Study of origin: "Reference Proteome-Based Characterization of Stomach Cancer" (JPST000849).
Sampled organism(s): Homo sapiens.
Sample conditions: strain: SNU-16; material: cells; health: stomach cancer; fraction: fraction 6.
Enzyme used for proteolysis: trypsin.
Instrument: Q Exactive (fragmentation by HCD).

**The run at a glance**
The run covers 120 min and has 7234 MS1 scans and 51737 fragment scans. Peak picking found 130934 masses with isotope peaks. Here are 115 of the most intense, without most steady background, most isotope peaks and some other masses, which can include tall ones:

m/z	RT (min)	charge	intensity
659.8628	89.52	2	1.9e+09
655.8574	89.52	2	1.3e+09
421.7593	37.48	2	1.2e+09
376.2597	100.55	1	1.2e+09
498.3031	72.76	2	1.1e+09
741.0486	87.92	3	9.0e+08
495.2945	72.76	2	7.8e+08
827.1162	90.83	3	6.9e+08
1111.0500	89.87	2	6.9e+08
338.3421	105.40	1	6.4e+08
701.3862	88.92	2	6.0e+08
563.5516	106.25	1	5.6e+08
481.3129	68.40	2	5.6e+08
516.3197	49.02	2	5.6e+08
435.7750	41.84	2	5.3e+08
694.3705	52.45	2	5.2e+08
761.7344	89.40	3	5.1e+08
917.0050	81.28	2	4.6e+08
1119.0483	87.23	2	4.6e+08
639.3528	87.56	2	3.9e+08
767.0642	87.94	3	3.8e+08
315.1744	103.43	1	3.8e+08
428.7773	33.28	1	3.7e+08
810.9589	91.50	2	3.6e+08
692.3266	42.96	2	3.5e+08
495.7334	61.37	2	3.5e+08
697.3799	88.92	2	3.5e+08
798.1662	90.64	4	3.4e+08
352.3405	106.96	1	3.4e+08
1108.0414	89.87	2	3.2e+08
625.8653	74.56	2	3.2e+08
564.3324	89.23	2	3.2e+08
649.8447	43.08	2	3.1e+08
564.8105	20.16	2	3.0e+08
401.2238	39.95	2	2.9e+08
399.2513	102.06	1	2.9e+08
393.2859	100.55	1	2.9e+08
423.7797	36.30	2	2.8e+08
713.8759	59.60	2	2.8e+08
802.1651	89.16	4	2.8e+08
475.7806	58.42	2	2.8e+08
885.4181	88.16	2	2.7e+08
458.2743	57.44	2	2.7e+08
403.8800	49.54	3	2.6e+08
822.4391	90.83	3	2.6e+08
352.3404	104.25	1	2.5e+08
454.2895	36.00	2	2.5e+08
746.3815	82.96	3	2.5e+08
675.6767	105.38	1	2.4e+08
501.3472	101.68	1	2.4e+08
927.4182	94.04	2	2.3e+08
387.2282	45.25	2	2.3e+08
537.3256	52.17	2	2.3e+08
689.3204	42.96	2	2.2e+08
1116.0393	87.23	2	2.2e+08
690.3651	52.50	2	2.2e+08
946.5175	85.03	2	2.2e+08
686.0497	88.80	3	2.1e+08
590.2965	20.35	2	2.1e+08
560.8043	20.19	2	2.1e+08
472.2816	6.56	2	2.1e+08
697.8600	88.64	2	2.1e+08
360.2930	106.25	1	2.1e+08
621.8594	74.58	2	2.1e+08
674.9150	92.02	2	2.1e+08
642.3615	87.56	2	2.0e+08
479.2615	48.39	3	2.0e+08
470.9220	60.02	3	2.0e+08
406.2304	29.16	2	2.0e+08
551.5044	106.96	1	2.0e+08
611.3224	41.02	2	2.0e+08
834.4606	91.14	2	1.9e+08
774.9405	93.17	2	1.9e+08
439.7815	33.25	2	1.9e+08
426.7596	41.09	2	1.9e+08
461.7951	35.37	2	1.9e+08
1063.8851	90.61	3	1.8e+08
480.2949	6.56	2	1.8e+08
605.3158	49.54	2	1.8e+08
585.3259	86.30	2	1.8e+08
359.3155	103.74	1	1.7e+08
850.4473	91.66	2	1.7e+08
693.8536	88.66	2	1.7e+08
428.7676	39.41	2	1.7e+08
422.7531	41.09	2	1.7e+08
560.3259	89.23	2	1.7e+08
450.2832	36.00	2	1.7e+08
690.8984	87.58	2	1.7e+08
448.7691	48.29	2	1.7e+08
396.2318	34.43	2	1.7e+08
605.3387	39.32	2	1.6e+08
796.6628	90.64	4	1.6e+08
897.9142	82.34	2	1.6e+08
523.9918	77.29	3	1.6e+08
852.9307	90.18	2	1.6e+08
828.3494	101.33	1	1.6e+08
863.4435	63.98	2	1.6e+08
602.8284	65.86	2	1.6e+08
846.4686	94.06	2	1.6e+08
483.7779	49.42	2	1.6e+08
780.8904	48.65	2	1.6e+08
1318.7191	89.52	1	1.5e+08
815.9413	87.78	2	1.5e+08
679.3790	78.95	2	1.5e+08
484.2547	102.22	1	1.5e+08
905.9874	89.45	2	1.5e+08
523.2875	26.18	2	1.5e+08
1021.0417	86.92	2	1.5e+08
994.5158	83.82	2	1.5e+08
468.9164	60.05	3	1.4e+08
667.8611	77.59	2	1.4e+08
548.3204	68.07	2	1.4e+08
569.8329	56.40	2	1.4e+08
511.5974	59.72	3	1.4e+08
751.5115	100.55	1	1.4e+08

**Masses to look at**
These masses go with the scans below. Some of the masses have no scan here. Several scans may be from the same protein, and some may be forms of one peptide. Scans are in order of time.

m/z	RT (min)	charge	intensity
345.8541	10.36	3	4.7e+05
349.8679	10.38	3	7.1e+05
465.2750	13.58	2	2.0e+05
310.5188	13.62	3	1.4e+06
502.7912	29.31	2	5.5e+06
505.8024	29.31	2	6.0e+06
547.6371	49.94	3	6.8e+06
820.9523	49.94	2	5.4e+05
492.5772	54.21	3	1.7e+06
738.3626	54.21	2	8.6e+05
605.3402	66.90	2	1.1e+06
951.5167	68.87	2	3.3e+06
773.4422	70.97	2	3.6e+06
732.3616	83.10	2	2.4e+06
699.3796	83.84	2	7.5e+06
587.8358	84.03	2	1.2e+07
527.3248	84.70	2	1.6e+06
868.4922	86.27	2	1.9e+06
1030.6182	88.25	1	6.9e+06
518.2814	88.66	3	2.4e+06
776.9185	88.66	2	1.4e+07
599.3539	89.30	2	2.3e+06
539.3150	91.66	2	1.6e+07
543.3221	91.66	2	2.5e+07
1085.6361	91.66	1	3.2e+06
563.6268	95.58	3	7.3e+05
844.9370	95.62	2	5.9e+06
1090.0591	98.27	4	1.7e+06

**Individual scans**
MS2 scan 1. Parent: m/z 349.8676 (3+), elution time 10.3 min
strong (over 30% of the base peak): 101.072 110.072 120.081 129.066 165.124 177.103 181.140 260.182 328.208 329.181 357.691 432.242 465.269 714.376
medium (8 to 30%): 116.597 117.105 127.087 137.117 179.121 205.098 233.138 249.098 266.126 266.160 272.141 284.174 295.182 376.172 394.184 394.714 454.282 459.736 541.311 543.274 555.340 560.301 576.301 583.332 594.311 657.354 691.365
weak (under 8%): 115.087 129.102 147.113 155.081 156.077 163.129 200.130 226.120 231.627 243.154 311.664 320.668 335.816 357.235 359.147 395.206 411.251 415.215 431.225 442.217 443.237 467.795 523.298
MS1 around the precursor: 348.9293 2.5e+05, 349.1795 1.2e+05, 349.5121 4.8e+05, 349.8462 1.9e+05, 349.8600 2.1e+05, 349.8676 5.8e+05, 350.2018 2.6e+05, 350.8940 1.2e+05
Leading candidate: R(+6.02)PPPEHFR(+6.02)
Posterior probability: 99%
Runners-up: n/a
Fragment assignments: [(181.14, "y1"), (328.21, "y2"), (465.27, "y3"), (233.14, "y3²⁺"), (594.31, "y4"), (691.37, "y5"), (394.71, "y6²⁺"), (443.24, "y7²⁺"), (260.18, "b2"), (357.24, "b3"), (179.12, "b3²⁺"), (583.33, "b5"), (163.13, "y1-H2O"), (576.30, "y4-H2O"), (243.15, "b2-NH3"), (555.34, "a5"), (110.07, "imm. H"), (120.08, "imm. F")]

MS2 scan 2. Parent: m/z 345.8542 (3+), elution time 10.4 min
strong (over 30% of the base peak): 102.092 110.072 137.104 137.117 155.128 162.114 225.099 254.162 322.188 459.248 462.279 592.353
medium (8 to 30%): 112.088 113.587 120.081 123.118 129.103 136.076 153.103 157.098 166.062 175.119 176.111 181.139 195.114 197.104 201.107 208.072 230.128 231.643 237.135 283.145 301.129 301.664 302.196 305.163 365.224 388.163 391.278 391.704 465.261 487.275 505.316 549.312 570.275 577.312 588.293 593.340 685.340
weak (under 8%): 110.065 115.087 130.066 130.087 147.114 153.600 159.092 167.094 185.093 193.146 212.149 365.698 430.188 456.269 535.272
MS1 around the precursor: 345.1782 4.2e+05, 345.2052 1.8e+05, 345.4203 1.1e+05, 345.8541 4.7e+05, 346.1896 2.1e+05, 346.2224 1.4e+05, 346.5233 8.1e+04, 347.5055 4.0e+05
Leading candidate: RPPPEHFR
Posterior probability: 99%
Runners-up: n/a
Fragment assignments: [(175.12, "y1"), (322.19, "y2"), (459.25, "y3"), (230.13, "y3²⁺"), (588.29, "y4"), (685.34, "y5"), (391.70, "y6²⁺"), (254.16, "b2"), (176.11, "b3²⁺"), (577.31, "b5"), (305.16, "y2-NH3"), (570.28, "y4-H2O"), (237.14, "b2-NH3"), (549.31, "a5"), (110.07, "imm. H"), (112.09, "imm. R-NH3"), (120.08, "imm. F")]

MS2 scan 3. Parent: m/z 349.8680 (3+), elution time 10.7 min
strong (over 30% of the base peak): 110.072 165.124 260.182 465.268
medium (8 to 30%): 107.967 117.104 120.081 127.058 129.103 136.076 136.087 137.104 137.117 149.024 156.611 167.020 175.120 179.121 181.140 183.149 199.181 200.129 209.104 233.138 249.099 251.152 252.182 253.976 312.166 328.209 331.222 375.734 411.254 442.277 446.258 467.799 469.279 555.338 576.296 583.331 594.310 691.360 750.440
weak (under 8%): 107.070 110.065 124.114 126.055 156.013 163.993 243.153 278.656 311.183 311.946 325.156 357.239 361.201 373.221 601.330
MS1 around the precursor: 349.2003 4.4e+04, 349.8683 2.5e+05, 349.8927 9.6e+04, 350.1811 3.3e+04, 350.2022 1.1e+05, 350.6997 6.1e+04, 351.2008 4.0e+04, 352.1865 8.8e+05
The same precursor as scan 1 and at about the same time. Shared peaks include scan 1's b3²⁺, b5, y1, y2, y3, y3²⁺, y4 and y5.
Leading candidate: R(+6.02)PPPEHFR(+6.02)
Posterior probability: 99%
Runners-up: n/a
Fragment assignments: [(181.14, "y1"), (328.21, "y2"), (465.27, "y3"), (233.14, "y3²⁺"), (594.31, "y4"), (691.36, "y5"), (260.18, "b2"), (357.24, "b3"), (179.12, "b3²⁺"), (583.33, "b5"), (311.18, "y2-NH3"), (576.30, "y4-H2O"), (243.15, "b2-NH3"), (555.34, "a5"), (110.07, "imm. H"), (120.08, "imm. F")]

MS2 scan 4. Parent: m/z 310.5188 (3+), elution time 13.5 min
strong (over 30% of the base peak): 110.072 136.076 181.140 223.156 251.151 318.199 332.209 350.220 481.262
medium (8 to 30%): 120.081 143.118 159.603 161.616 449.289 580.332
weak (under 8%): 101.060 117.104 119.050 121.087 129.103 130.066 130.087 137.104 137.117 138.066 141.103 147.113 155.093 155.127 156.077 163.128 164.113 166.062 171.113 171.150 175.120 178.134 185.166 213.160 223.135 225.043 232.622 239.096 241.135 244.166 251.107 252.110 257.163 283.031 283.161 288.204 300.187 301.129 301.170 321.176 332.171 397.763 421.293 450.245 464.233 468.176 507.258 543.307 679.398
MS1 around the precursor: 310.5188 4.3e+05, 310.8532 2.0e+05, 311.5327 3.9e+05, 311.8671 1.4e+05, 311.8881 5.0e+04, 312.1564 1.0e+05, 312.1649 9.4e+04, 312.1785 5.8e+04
Leading candidate: HIVVYHR(+6.02)
Posterior probability: 98%
Runners-up: n/a
Fragment assignments: [(181.14, "y1"), (318.20, "y2"), (159.60, "y2²⁺"), (481.26, "y3"), (241.14, "y3²⁺"), (580.33, "y4"), (679.40, "y5"), (251.15, "b2"), (350.22, "b3"), (449.29, "b4"), (163.13, "y1-H2O"), (164.11, "y1-NH3"), (300.19, "y2-H2O"), (301.17, "y2-NH3"), (464.23, "y3-NH3"), (232.62, "y3-NH3²⁺"), (332.21, "b3-H2O"), (223.16, "a2"), (421.29, "a4"), (185.17, "int(IV-CO)"), (213.16, "int(IV)"), (301.13, "int(YH)"), (110.07, "imm. H"), (136.08, "imm. Y")]

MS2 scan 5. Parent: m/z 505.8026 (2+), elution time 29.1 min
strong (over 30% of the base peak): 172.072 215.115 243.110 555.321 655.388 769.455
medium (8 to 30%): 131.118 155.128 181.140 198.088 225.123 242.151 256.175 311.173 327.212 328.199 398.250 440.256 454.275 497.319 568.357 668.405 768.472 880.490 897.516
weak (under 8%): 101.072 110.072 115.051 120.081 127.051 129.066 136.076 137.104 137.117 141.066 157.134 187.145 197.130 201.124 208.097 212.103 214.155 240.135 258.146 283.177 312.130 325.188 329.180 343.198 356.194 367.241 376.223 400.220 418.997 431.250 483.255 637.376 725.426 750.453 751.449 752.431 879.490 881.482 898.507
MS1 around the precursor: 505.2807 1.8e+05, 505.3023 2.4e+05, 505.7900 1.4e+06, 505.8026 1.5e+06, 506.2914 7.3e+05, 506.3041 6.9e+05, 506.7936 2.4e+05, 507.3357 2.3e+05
Leading candidate: IQTLTSSVR(+6.02)
Posterior probability: 99%
Runners-up: n/a
Fragment assignments: [(181.14, "y1"), (367.24, "y3"), (454.28, "y4"), (555.32, "y5"), (668.41, "y6"), (769.46, "y7"), (897.52, "y8"), (242.15, "b2"), (343.20, "b3"), (751.45, "y7-H2O"), (752.43, "y7-NH3"), (376.22, "y7-H2O²⁺"), (880.49, "y8-NH3"), (440.26, "y8-H2O²⁺"), (225.12, "b2-NH3"), (325.19, "b3-H2O"), (214.16, "a2"), (101.07, "imm. Q")]

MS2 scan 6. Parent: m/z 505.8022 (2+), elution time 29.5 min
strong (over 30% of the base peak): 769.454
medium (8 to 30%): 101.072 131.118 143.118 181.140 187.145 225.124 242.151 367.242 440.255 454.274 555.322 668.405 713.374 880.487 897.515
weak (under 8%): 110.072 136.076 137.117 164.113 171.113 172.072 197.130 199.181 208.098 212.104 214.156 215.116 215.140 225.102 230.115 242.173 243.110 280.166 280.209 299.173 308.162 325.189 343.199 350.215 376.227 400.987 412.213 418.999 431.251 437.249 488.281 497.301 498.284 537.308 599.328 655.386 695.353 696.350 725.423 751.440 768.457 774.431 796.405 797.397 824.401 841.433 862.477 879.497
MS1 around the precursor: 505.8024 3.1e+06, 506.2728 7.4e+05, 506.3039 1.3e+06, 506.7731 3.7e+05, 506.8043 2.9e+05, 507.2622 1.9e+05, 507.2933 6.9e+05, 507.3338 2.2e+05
The same precursor as scan 5 and at about the same time. The peaks in common include scan 5's b3, y1, y3, y4, y5, y6, y7 and y8.
Leading candidate: IQTLTSSVR(+6.02)
Posterior probability: 99%
Runners-up: n/a
Fragment assignments: [(181.14, "y1"), (280.21, "y2"), (367.24, "y3"), (454.27, "y4"), (555.32, "y5"), (668.41, "y6"), (769.45, "y7"), (897.52, "y8"), (242.15, "b2"), (343.20, "b3"), (164.11, "y1-NH3"), (350.22, "y3-NH3"), (437.25, "y4-NH3"), (537.31, "y5-H2O"), (751.44, "y7-H2O"), (376.23, "y7-H2O²⁺"), (879.50, "y8-H2O"), (880.49, "y8-NH3"), (440.26, "y8-H2O²⁺"), (225.12, "b2-NH3"), (325.19, "b3-H2O"), (214.16, "a2"), (187.15, "int(TL-CO)"), (197.13, "int(TL-H2O)"), (212.10, "int(QT-H2O)"), (215.14, "int(TL)"), (230.12, "int(QT)"), (101.07, "imm. Q")]

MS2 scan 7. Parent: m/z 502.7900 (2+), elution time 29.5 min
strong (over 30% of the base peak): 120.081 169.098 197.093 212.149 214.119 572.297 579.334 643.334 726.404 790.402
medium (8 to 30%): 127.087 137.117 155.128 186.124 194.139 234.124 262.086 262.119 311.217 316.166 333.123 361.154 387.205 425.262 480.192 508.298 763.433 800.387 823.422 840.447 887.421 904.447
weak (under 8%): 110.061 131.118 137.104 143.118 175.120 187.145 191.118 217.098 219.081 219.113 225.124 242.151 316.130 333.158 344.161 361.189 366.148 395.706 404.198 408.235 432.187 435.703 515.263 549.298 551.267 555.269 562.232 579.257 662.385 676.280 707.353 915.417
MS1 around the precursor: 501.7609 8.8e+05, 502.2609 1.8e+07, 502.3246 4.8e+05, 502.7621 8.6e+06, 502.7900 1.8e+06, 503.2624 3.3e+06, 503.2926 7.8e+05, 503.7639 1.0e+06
Against scan 6, this peptide measures about 6.02 Da lighter. Recurring here: that scan's b2. Shifted by that mass: scan 6's y1 to 175.12, y5 to 549.30, y6 to 662.39, y7 to 763.43.
Leading candidate: IQTLTSSVR
Posterior probability: 90%
Runners-up: n/a
Fragment assignments: [(175.12, "y1"), (549.30, "y5"), (662.39, "y6"), (763.43, "y7"), (242.15, "b2"), (225.12, "b2-NH3")]

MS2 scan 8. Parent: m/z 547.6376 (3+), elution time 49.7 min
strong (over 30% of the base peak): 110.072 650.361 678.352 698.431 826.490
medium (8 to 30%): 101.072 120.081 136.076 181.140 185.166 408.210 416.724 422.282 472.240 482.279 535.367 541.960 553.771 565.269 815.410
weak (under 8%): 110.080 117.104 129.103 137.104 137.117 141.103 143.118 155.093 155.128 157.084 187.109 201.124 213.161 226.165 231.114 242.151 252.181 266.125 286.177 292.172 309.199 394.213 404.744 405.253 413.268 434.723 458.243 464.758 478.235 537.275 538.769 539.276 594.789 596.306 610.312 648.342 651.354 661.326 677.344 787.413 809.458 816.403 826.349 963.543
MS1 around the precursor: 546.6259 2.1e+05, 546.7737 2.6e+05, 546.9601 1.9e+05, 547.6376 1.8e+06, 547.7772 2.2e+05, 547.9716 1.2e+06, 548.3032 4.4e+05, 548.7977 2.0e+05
Leading candidate: R(+6.02)DAESIHQYLLQR(+6.02)
Posterior probability: 99%
Runners-up: n/a
Fragment assignments: [(181.14, "y1"), (309.20, "y2"), (422.28, "y3"), (535.37, "y4"), (698.43, "y5"), (826.49, "y6"), (963.54, "y7"), (482.28, "y7²⁺"), (478.24, "b4"), (565.27, "b5"), (678.35, "b6"), (815.41, "b7"), (408.21, "b7²⁺"), (472.24, "b8²⁺"), (553.77, "b9²⁺"), (610.31, "b10²⁺"), (292.17, "y2-NH3"), (405.25, "y3-NH3"), (809.46, "y6-NH3"), (661.33, "b6-NH3"), (537.28, "a5"), (650.36, "a6"), (787.41, "a7"), (541.96, "precursor-NH3³⁺"), (201.12, "int(SI)"), (242.15, "int(LQ)"), (266.13, "int(HQ)"), (101.07, "imm. Q"), (110.07, "imm. H"), (136.08, "imm. Y")]

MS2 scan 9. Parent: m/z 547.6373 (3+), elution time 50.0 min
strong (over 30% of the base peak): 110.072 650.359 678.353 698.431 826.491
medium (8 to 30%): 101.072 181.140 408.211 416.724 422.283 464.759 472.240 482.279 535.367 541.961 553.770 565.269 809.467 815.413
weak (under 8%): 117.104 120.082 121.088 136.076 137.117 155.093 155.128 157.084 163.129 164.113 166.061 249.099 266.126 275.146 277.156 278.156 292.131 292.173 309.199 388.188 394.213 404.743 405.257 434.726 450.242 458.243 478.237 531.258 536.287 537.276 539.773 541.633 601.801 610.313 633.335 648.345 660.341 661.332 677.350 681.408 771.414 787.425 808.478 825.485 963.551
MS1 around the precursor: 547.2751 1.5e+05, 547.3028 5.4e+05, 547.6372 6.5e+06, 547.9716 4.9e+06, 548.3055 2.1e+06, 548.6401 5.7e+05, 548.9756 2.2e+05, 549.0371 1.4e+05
Same precursor as scan 8 and at about the same time. The peaks in common include that scan's y1, y2, y3, y4, y5, y6, y7 and y7²⁺.
Leading candidate: R(+6.02)DAESIHQYLLQR(+6.02)
Posterior probability: 99%
Runners-up: n/a
Fragment assignments: [(181.14, "y1"), (309.20, "y2"), (422.28, "y3"), (535.37, "y4"), (698.43, "y5"), (826.49, "y6"), (963.55, "y7"), (482.28, "y7²⁺"), (278.16, "b2"), (478.24, "b4"), (565.27, "b5"), (678.35, "b6"), (815.41, "b7"), (408.21, "b7²⁺"), (472.24, "b8²⁺"), (553.77, "b9²⁺"), (610.31, "b10²⁺"), (163.13, "y1-H2O"), (164.11, "y1-NH3"), (292.17, "y2-NH3"), (405.26, "y3-NH3"), (681.41, "y5-NH3"), (809.47, "y6-NH3"), (660.34, "b6-H2O"), (661.33, "b6-NH3"), (601.80, "b10-NH3²⁺"), (450.24, "a4"), (537.28, "a5"), (650.36, "a6"), (541.63, "precursor-H2O³⁺"), (541.96, "precursor-NH3³⁺"), (266.13, "int(HQ)"), (277.16, "int(YL)"), (292.13, "int(QY)"), (101.07, "imm. Q"), (110.07, "imm. H"), (136.08, "imm. Y")]

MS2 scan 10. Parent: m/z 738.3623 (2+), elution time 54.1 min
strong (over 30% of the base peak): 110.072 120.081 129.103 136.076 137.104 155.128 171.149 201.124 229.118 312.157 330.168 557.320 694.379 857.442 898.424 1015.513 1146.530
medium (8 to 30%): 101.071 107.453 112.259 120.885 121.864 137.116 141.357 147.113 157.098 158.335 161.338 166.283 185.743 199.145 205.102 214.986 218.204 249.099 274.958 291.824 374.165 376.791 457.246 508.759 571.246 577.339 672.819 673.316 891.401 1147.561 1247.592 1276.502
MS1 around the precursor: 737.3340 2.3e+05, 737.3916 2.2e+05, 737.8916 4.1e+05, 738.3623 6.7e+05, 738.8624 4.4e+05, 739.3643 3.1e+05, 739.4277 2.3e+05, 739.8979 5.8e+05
Leading candidate: IDTMGTYHGMTLK(+8.01)
Posterior probability: 99%
Runners-up: n/a
Fragment assignments: [(155.13, "y1"), (557.32, "y5"), (694.38, "y6"), (857.44, "y7"), (1015.51, "y9"), (1247.59, "y11"), (229.12, "b2"), (330.17, "b3"), (137.12, "y1-H2O"), (672.82, "y12-H2O²⁺"), (312.16, "b3-H2O"), (201.12, "a2"), (110.07, "imm. H"), (136.08, "imm. Y"), (673.32, "y12-H2O²⁺ iso1")]

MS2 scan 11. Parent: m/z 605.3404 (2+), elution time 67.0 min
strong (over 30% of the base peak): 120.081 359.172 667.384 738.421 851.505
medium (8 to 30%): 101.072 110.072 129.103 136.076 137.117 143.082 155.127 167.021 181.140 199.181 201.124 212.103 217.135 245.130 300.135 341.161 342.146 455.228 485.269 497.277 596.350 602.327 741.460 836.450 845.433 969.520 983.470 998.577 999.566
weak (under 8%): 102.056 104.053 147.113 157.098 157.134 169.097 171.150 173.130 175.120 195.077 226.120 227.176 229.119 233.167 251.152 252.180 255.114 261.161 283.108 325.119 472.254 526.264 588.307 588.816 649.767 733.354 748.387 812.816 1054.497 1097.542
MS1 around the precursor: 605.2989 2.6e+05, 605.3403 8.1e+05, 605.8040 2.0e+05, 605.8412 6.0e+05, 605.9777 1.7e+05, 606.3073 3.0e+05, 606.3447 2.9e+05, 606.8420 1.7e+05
Leading candidate: NPFLAAVTTNR(+6.02)
Posterior probability: 99%
Runners-up: n/a
Fragment assignments: [(181.14, "y1"), (497.28, "y4"), (596.35, "y5"), (667.38, "y6"), (738.42, "y7"), (851.51, "y8"), (998.58, "y9"), (212.10, "b2"), (359.17, "b3"), (472.25, "b4"), (195.08, "b2-NH3"), (341.16, "b3-H2O"), (342.15, "b3-NH3"), (455.23, "b4-NH3"), (526.26, "b5-NH3"), (143.08, "int(AA)"), (173.13, "int(VT-CO)"), (201.12, "int(VT)"), (217.14, "int(PF-CO)"), (233.17, "int(FL-CO)"), (245.13, "int(PF)"), (261.16, "int(FL)"), (120.08, "imm. F")]

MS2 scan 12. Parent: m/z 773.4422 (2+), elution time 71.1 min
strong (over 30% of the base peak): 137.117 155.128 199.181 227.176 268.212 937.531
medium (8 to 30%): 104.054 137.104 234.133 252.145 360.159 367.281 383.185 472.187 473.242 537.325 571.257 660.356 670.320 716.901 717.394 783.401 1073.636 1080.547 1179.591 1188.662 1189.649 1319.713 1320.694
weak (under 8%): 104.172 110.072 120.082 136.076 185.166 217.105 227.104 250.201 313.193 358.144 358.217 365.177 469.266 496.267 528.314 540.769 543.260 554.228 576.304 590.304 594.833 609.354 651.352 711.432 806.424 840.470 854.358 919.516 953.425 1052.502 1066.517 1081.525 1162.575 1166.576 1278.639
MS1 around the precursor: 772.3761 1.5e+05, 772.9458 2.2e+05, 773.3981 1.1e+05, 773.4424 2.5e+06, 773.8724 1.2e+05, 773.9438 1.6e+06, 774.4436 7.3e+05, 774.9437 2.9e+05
Leading candidate: ILMDK(+8.01)PEMNVVLK(+8.01)
Posterior probability: 99%
Runners-up: n/a
Fragment assignments: [(155.13, "y1"), (268.21, "y2"), (367.28, "y3"), (711.43, "y6"), (840.47, "y7"), (937.53, "y8"), (469.27, "y8²⁺"), (1073.64, "y9"), (537.33, "y9²⁺"), (1188.66, "y10"), (594.83, "y10²⁺"), (1319.71, "y11"), (660.36, "y11²⁺"), (716.90, "y12²⁺"), (227.18, "b2"), (358.22, "b3"), (473.24, "b4"), (609.35, "b5"), (1080.55, "b9"), (540.77, "b9²⁺"), (1179.59, "b10"), (590.30, "b10²⁺"), (137.12, "y1-H2O"), (250.20, "y2-H2O"), (919.52, "y8-H2O"), (528.31, "y9-H2O²⁺"), (651.35, "y11-H2O²⁺"), (1162.58, "b10-NH3"), (199.18, "a2"), (227.10, "int(PE)"), (252.15, "int(DK(+8.01))"), (358.14, "int(PEM)"), (360.16, "int(LMD)"), (383.19, "int(MDK(+8.01))"), (472.19, "int(PEMN)"), (496.27, "int(LMDK(+8.01))"), (571.26, "int(PEMNV)"), (670.32, "int(PEMNVV)"), (104.05, "imm. M")]

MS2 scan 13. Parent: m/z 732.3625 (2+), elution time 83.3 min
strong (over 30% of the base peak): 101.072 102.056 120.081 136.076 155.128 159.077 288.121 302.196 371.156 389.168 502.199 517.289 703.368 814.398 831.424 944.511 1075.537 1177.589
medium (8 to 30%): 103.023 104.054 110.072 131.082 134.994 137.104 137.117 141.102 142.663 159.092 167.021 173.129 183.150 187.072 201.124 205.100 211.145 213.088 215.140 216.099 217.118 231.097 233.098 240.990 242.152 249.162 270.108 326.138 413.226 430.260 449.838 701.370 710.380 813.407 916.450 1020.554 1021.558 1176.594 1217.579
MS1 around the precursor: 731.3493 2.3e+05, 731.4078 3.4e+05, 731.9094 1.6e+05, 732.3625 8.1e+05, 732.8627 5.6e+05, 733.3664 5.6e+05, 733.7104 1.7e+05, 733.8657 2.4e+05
Leading candidate: TGETMIQWSQFK(+8.01)
Posterior probability: 99%
Runners-up: n/a
Fragment assignments: [(155.13, "y1"), (302.20, "y2"), (430.26, "y3"), (517.29, "y4"), (703.37, "y5"), (831.42, "y6"), (944.51, "y7"), (1176.59, "y9"), (159.08, "b2"), (288.12, "b3"), (389.17, "b4"), (137.12, "y1-H2O"), (413.23, "y3-NH3"), (813.41, "y6-H2O"), (814.40, "y6-NH3"), (270.11, "b3-H2O"), (371.16, "b4-H2O"), (502.20, "b5-H2O"), (131.08, "a2"), (187.07, "int(GE)"), (205.10, "int(TM-CO)"), (213.09, "int(ET-H2O)"), (216.10, "int(SQ)"), (231.10, "int(ET)"), (233.10, "int(TM)"), (242.15, "int(IQ)"), (101.07, "imm. Q"), (102.06, "imm. E"), (104.05, "imm. M"), (120.08, "imm. F"), (159.09, "imm. W"), (1177.59, "y9 iso1")]

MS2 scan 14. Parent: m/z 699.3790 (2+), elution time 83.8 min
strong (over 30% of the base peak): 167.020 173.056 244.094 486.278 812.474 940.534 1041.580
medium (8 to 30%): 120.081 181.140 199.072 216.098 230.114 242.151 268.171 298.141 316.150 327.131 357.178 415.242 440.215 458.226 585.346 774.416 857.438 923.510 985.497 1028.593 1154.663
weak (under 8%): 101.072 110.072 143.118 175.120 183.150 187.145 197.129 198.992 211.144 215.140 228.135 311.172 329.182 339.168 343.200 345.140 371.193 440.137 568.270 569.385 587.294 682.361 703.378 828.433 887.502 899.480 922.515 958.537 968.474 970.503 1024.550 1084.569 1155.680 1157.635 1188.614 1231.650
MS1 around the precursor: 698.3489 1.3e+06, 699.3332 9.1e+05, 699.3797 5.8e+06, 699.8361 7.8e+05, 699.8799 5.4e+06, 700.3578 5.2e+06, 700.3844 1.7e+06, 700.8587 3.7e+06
Leading candidate: DGALTQLNVAFSR(+6.02)
Posterior probability: 99%
Runners-up: n/a
Fragment assignments: [(181.14, "y1"), (268.17, "y2"), (415.24, "y3"), (486.28, "y4"), (585.35, "y5"), (812.47, "y7"), (940.53, "y8"), (1041.58, "y9"), (1154.66, "y10"), (173.06, "b2"), (244.09, "b3"), (357.18, "b4"), (458.23, "b5"), (682.36, "y6-NH3"), (922.52, "y8-H2O"), (923.51, "y8-NH3"), (1024.55, "y9-NH3"), (339.17, "b4-H2O"), (440.22, "b5-H2O"), (568.27, "b6-H2O"), (216.10, "a3"), (329.18, "a4"), (187.15, "int(LT-CO)"), (197.13, "int(LT-H2O)"), (215.14, "int(LT)"), (228.14, "int(LN)"), (230.11, "int(TQ)"), (242.15, "int(QL)"), (343.20, "int(LTQ)"), (101.07, "imm. Q"), (120.08, "imm. F")]

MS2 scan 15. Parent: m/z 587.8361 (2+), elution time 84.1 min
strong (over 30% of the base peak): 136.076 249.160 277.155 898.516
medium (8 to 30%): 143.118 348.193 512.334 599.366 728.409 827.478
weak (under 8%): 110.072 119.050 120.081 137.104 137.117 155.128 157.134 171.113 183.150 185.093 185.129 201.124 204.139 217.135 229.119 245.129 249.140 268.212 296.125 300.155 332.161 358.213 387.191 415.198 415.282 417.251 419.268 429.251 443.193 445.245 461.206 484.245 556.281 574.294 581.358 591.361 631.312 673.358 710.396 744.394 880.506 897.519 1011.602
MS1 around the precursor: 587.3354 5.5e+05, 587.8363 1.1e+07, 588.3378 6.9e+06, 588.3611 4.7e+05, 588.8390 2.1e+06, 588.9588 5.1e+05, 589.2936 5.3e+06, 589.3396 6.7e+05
Leading candidate: YLAVESPFLK(+8.01)
Posterior probability: 99%
Runners-up: n/a
Fragment assignments: [(155.13, "y1"), (268.21, "y2"), (415.28, "y3"), (512.33, "y4"), (599.37, "y5"), (728.41, "y6"), (827.48, "y7"), (898.52, "y8"), (1011.60, "y9"), (277.16, "b2"), (348.19, "b3"), (137.12, "y1-H2O"), (581.36, "y5-H2O"), (710.40, "y6-H2O"), (880.51, "y8-H2O"), (429.25, "b4-H2O"), (249.16, "a2"), (143.12, "int(AV-CO)"), (157.13, "int(LA-CO)"), (171.11, "int(AV)"), (185.09, "int(SP)"), (185.13, "int(LA)"), (201.12, "int(VE-CO)"), (217.14, "int(PF-CO)"), (229.12, "int(VE)"), (245.13, "int(PF)"), (300.16, "int(AVE)"), (332.16, "int(SPF)"), (358.21, "int(PFL)"), (387.19, "int(AVES)"), (445.25, "int(SPFL)"), (461.21, "int(ESPF)"), (120.08, "imm. F"), (136.08, "imm. Y")]

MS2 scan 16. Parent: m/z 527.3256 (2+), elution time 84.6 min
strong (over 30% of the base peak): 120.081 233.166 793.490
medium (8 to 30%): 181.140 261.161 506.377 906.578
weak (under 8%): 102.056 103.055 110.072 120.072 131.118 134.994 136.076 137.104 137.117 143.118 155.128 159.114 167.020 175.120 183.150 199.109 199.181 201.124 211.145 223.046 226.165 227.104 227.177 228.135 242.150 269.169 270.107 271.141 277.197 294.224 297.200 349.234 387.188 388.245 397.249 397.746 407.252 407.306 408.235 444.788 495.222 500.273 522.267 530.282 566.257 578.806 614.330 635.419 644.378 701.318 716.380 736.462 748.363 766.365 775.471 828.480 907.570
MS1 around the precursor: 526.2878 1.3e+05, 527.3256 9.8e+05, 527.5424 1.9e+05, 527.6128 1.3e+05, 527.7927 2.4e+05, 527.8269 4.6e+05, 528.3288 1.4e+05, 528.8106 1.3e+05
Leading candidate: FLGTEVLLR(+6.02)
Posterior probability: 99%
Runners-up: n/a
Fragment assignments: [(181.14, "y1"), (294.22, "y2"), (407.31, "y3"), (506.38, "y4"), (635.42, "y5"), (736.46, "y6"), (793.49, "y7"), (397.25, "y7²⁺"), (906.58, "y8"), (261.16, "b2"), (277.20, "y2-NH3"), (775.47, "y7-H2O"), (388.25, "y7-H2O²⁺"), (444.79, "y8-H2O²⁺"), (233.17, "a2"), (199.18, "int(LL-CO)"), (227.18, "int(LL)"), (387.19, "int(GTEV)"), (102.06, "imm. E"), (120.08, "imm. F")]

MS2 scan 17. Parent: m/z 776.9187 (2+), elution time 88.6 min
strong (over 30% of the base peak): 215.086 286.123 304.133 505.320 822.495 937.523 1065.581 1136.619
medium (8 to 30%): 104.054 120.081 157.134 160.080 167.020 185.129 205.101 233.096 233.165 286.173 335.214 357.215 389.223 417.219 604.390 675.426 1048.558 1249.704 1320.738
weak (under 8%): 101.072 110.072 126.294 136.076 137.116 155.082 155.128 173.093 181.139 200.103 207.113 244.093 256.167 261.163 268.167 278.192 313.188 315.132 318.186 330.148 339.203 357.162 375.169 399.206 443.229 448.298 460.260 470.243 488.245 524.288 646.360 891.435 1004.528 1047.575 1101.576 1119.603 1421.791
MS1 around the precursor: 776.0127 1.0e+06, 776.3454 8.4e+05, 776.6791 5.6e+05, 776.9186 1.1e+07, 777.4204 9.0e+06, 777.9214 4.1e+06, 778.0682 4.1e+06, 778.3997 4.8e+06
Leading candidate: MTALAQDFAVGLGPR(+6.02)
Posterior probability: 99%
Runners-up: n/a
Fragment assignments: [(181.14, "y1"), (278.19, "y2"), (335.21, "y3"), (448.30, "y4"), (505.32, "y5"), (604.39, "y6"), (675.43, "y7"), (822.50, "y8"), (937.52, "y9"), (1065.58, "y10"), (1136.62, "y11"), (1249.70, "y12"), (1320.74, "y13"), (1421.79, "y14"), (233.10, "b2"), (304.13, "b3"), (417.22, "b4"), (261.16, "y2-NH3"), (318.19, "y3-NH3"), (460.26, "y9-H2O²⁺"), (1047.58, "y10-H2O"), (1048.56, "y10-NH3"), (524.29, "y10-H2O²⁺"), (215.09, "b2-H2O"), (286.12, "b3-H2O"), (399.21, "b4-H2O"), (470.24, "b5-H2O"), (205.10, "a2"), (389.22, "a4"), (155.08, "int(GP)"), (157.13, "int(AL-CO)"), (173.09, "int(TA)"), (185.13, "int(AL)"), (200.10, "int(AQ)"), (244.09, "int(QD)"), (256.17, "int(ALA)"), (268.17, "int(LGP)"), (313.19, "int(LAQ)"), (315.13, "int(AQD)"), (357.22, "int(TALA)"), (101.07, "imm. Q"), (104.05, "imm. M"), (120.08, "imm. F")]

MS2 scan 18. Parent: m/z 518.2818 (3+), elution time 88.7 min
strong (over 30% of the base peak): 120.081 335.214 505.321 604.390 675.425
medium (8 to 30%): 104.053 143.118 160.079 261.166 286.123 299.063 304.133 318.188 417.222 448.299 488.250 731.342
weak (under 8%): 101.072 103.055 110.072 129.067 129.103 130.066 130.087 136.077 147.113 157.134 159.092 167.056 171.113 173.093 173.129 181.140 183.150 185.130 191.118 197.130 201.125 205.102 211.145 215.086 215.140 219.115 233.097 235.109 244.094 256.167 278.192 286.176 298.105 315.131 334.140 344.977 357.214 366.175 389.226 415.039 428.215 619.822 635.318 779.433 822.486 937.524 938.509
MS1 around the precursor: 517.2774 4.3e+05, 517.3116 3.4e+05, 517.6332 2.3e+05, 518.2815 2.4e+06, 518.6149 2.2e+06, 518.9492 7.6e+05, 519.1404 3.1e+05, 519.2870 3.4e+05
Same neutral mass as scan 17, at another charge and at about the same time. Shared peaks include that scan's y1, y2, y3, y4, y5, y6, y7 and y9.
Leading candidate: MTALAQDFAVGLGPR(+6.02)
Posterior probability: 99%
Runners-up: n/a
Fragment assignments: [(181.14, "y1"), (278.19, "y2"), (335.21, "y3"), (448.30, "y4"), (505.32, "y5"), (604.39, "y6"), (675.43, "y7"), (937.52, "y9"), (233.10, "b2"), (304.13, "b3"), (417.22, "b4"), (731.34, "b7"), (261.17, "y2-NH3"), (318.19, "y3-NH3"), (215.09, "b2-H2O"), (286.12, "b3-H2O"), (205.10, "a2"), (389.23, "a4"), (143.12, "int(AV-CO)"), (157.13, "int(AL-CO)"), (171.11, "int(AV)"), (173.09, "int(TA)"), (185.13, "int(AL)"), (191.12, "int(FA-CO)"), (219.12, "int(FA)"), (244.09, "int(QD)"), (256.17, "int(ALA)"), (286.18, "int(TAL)"), (315.13, "int(AQD)"), (334.14, "int(DFA)"), (357.21, "int(TALA)"), (428.22, "int(LAQD)"), (101.07, "imm. Q"), (104.05, "imm. M"), (120.08, "imm. F")]

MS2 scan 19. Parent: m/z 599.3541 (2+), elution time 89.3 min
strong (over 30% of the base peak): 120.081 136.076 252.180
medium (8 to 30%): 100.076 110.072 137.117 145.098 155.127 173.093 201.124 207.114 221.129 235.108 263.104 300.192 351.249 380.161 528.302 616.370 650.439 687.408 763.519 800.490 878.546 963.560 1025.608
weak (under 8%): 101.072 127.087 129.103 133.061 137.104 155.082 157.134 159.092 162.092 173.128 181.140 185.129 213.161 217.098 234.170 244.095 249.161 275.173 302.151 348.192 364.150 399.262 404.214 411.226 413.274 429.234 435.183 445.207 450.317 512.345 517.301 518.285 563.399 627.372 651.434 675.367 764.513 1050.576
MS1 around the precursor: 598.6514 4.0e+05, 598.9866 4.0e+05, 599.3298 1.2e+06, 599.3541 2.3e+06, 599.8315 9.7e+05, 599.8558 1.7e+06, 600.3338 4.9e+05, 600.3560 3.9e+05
Leading candidate: ATFDISLVVPK(+8.01)
Posterior probability: 99%
Runners-up: n/a
Fragment assignments: [(155.13, "y1"), (252.18, "y2"), (351.25, "y3"), (450.32, "y4"), (563.40, "y5"), (650.44, "y6"), (763.52, "y7"), (878.55, "y8"), (1025.61, "y9"), (173.09, "b2"), (137.12, "y1-H2O"), (234.17, "y2-H2O"), (155.08, "b2-H2O"), (302.15, "b3-H2O"), (145.10, "a2"), (173.13, "int(IS-CO)"), (201.12, "int(IS)"), (213.16, "int(LV)"), (235.11, "int(FD-CO)"), (263.10, "int(FD)"), (300.19, "int(SLV)"), (364.15, "int(TFD)"), (399.26, "int(SLVV)"), (413.27, "int(ISLV)"), (429.23, "int(DISL)"), (120.08, "imm. F")]

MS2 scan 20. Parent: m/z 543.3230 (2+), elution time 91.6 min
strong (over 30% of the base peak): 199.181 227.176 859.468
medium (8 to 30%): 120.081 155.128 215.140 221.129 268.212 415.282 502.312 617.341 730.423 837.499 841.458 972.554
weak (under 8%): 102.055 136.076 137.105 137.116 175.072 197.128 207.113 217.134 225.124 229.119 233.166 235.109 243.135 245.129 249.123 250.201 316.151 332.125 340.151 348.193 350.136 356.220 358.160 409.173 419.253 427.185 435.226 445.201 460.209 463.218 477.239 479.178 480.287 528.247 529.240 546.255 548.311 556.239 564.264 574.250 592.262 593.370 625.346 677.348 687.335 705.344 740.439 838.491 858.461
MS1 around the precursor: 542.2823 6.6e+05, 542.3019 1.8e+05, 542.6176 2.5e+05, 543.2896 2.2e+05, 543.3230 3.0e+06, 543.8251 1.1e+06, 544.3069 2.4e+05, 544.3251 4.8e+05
Leading candidate: LLELDSFLK(+8.01)
Posterior probability: 99%
Runners-up: n/a
Fragment assignments: [(155.13, "y1"), (268.21, "y2"), (415.28, "y3"), (502.31, "y4"), (617.34, "y5"), (730.42, "y6"), (859.47, "y7"), (972.55, "y8"), (227.18, "b2"), (356.22, "b3"), (137.12, "y1-H2O"), (250.20, "y2-H2O"), (841.46, "y7-H2O"), (199.18, "a2"), (207.11, "int(SF-CO)"), (215.14, "int(LE-CO)"), (225.12, "int(LE-H2O)"), (229.12, "int(LD)"), (235.11, "int(SF)"), (243.14, "int(LE)"), (316.15, "int(LDS)"), (332.13, "int(DSF-H2O)"), (340.15, "int(ELD-H2O)"), (348.19, "int(SFL)"), (350.14, "int(DSF)"), (358.16, "int(ELD)"), (463.22, "int(LDSF)"), (102.06, "imm. E"), (120.08, "imm. F")]

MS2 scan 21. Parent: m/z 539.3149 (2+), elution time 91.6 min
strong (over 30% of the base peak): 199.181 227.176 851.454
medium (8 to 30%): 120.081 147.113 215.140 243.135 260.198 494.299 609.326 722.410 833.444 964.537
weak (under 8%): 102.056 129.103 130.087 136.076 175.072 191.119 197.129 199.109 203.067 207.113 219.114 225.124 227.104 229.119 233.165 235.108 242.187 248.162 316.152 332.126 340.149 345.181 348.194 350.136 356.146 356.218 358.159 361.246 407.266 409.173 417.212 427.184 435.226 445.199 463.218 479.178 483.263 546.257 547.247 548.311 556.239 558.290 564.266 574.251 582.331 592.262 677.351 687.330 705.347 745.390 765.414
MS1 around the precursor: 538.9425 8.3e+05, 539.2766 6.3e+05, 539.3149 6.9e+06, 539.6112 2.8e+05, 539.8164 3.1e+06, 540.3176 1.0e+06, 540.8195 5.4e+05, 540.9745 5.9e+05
Compared with scan 20, the neutral mass is about 8.02 Da lighter. Shared peaks include scan 20's b2 and b3. Shifted by that mass: scan 20's y1 to 147.11, y2 to 260.20, y3 to 407.27, y4 to 494.30, y5 to 609.33.
Leading candidate: LLELDSFLK
Posterior probability: 99%
Runners-up: n/a
Fragment assignments: [(147.11, "y1"), (260.20, "y2"), (407.27, "y3"), (494.30, "y4"), (609.33, "y5"), (722.41, "y6"), (851.45, "y7"), (964.54, "y8"), (227.18, "b2"), (356.22, "b3"), (129.10, "y1-H2O"), (130.09, "y1-NH3"), (242.19, "y2-H2O"), (833.44, "y7-H2O"), (199.18, "a2"), (175.07, "int(DS-CO)"), (203.07, "int(DS)"), (207.11, "int(SF-CO)"), (215.14, "int(LE-CO)"), (225.12, "int(LE-H2O)"), (229.12, "int(LD)"), (235.11, "int(SF)"), (243.14, "int(LE)"), (316.15, "int(LDS)"), (332.13, "int(DSF-H2O)"), (340.15, "int(ELD-H2O)"), (348.19, "int(SFL)"), (350.14, "int(DSF)"), (358.16, "int(ELD)"), (463.22, "int(LDSF)"), (102.06, "imm. E"), (120.08, "imm. F")]

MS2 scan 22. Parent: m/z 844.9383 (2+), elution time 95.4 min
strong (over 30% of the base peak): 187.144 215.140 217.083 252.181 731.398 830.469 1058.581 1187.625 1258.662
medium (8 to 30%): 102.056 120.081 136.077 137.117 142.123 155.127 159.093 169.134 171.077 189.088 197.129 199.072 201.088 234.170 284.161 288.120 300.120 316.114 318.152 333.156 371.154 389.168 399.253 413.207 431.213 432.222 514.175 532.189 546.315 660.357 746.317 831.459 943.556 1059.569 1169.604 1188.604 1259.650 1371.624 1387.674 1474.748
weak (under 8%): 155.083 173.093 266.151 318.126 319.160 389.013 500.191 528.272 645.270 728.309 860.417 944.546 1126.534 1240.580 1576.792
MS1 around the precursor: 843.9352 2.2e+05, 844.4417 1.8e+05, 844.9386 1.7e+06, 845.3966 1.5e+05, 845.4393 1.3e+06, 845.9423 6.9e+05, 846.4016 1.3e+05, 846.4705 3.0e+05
Leading candidate: ITSEAEDLVANFFPK(+8.01)
Posterior probability: 99%
Runners-up: n/a
Fragment assignments: [(155.13, "y1"), (252.18, "y2"), (399.25, "y3"), (546.32, "y4"), (660.36, "y5"), (731.40, "y6"), (830.47, "y7"), (943.56, "y8"), (1058.58, "y9"), (1187.63, "y10"), (1258.66, "y11"), (1387.67, "y12"), (1474.75, "y13"), (215.14, "b2"), (431.21, "b4"), (746.32, "b7"), (137.12, "y1-H2O"), (234.17, "y2-H2O"), (1169.60, "y10-H2O"), (197.13, "b2-H2O"), (284.16, "b3-H2O"), (413.21, "b4-H2O"), (728.31, "b7-H2O"), (1126.53, "b11-NH3"), (187.14, "a2"), (171.08, "int(TS-H2O)"), (173.09, "int(EA-CO)"), (189.09, "int(TS)"), (199.07, "int(SE-H2O)"), (201.09, "int(EA)"), (217.08, "int(SE)"), (288.12, "int(SEA)"), (316.11, "int(AED)"), (333.16, "int(ANF)"), (389.17, "int(TSEA)"), (432.22, "int(VANF)"), (102.06, "imm. E"), (120.08, "imm. F")]

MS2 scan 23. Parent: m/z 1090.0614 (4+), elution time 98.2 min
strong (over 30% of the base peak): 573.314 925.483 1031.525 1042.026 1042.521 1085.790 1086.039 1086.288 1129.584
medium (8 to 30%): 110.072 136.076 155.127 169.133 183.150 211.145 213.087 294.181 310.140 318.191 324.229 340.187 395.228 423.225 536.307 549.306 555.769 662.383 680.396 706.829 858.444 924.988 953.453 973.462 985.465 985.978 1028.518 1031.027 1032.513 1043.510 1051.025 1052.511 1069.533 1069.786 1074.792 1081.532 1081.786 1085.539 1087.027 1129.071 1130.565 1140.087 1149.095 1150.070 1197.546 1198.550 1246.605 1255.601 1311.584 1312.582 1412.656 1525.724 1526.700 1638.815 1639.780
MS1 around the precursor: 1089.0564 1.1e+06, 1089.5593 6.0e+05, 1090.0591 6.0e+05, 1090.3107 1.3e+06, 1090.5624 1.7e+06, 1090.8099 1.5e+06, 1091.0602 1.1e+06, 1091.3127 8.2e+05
Leading candidate: EPILNIHDLTQIHSDM(+15.99)NLPVPDPILLTNSHDGLDGPTYK(+8.01)
Posterior probability: 90%
Runners-up: n/a
Fragment assignments: [(155.13, "y1"), (318.19, "y2"), (573.31, "y5"), (858.44, "y8"), (973.46, "y9"), (555.77, "y10²⁺"), (1197.55, "y11"), (1311.58, "y12"), (1412.66, "y13"), (706.83, "y13²⁺"), (1525.72, "y14"), (1638.82, "y15"), (924.99, "y17²⁺"), (1031.03, "y19²⁺"), (1129.07, "y21²⁺"), (1028.52, "y28³⁺"), (340.19, "b3"), (680.40, "b6"), (1051.03, "b18²⁺"), (1149.10, "b20²⁺"), (549.31, "b5-H2O"), (662.38, "b6-H2O"), (1129.58, "b10-NH3"), (985.47, "b17-H2O²⁺"), (985.98, "b17-NH3²⁺"), (1042.03, "b18-H2O²⁺"), (1042.52, "b18-NH3²⁺"), (1140.09, "b20-H2O²⁺"), (1246.61, "b22-NH3²⁺"), (1085.54, "precursor-H2O⁴⁺"), (1085.79, "precursor-NH3⁴⁺"), (183.15, "int(PI-CO)"), (211.15, "int(PI)"), (213.09, "int(PD)"), (294.18, "int(PVP)"), (310.14, "int(PDP)"), (324.23, "int(PIL)"), (423.23, "int(PDPI)"), (536.31, "int(PDPIL)"), (110.07, "imm. H"), (136.08, "imm. Y"), (925.48, "y17²⁺ iso1"), (1031.53, "y19²⁺ iso1"), (1086.04, "precursor-NH3⁴⁺ iso1"), (1086.29, "precursor-NH3⁴⁺ iso2"), (1198.55, "y11 iso1"), (1312.58, "y12 iso1")]

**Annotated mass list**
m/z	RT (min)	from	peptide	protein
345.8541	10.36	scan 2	RPPPEHFR	RBM12B
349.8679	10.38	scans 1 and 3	R(+6.02)PPPEHFR(+6.02)	RBM12B
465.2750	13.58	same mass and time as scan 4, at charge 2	HIVVYHR(+6.02)	CPT1A
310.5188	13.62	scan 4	HIVVYHR(+6.02)	CPT1A
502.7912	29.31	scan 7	IQTLTSSVR	POR
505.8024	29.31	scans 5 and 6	IQTLTSSVR(+6.02)	POR
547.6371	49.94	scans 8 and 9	R(+6.02)DAESIHQYLLQR(+6.02)	NPEPPS
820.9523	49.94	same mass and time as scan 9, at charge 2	R(+6.02)DAESIHQYLLQR(+6.02)	NPEPPS
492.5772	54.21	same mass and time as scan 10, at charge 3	IDTMGTYHGMTLK(+8.01)	CDC73
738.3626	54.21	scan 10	IDTMGTYHGMTLK(+8.01)	CDC73
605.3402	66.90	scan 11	NPFLAAVTTNR(+6.02)	POR
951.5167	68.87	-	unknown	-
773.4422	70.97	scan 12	ILMDK(+8.01)PEMNVVLK(+8.01)	NPEPPS
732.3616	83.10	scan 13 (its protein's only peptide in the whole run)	TGETMIQWSQFK(+8.01)	PPP4R2 (rests on one peptide)
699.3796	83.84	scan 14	DGALTQLNVAFSR(+6.02)	POR
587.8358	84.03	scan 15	YLAVESPFLK(+8.01)	CPT1A
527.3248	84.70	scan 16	FLGTEVLLR(+6.02)	RBM12B
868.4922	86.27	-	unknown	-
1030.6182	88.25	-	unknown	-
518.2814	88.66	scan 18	MTALAQDFAVGLGPR(+6.02)	CPT1A
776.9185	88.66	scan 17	MTALAQDFAVGLGPR(+6.02)	CPT1A
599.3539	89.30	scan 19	ATFDISLVVPK(+8.01)	NPEPPS (or a close relative)
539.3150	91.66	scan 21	LLELDSFLK	PSME3
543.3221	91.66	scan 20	LLELDSFLK(+8.01)	PSME3
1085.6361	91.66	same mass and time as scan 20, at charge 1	LLELDSFLK(+8.01)	PSME3
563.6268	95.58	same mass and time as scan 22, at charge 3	ITSEAEDLVANFFPK(+8.01)	PSME3
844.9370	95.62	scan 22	ITSEAEDLVANFFPK(+8.01)	PSME3
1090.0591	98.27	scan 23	EPILNIHDLTQIHSDM(+15.99)NLPVPDPILLTNSHDGLDGPTYK(+8.01)	PSME3

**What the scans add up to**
- Scans 1, 2, 3 and 16: 2 peptides of RNA-binding protein 12B (RBM12B, Q8IXT5). These scans cover residues 465-473 and 733-740 of its 1001 residues.
- Scans 4, 15, 17 and 18: 3 peptides of Carnitine O-palmitoyltransferase 1, liver isoform (CPT1A, P50416). These scans cover residues 202-216, 333-339 and 666-675 of its 773 residues.
- Scans 5, 6, 7, 11 and 14: 3 peptides of NADPH--cytochrome P450 reductase (POR, P16435). These scans cover residues 57-65, 280-290 and 585-597 of its 677 residues.
- Scans 8, 9, 12 and 19: 3 peptides of Puromycin-sensitive aminopeptidase (NPEPPS, P55786). These scans cover residues 198-208, 559-571 and 900-912 of its 919 residues. 1 of the peptides could also come from a close relative.
- Scans 20, 21, 22 and 23: 3 peptides of Proteasome activator complex subunit 3 (PSME3, P61289). These scans cover residues 22-36 and 38-85 of its 254 residues.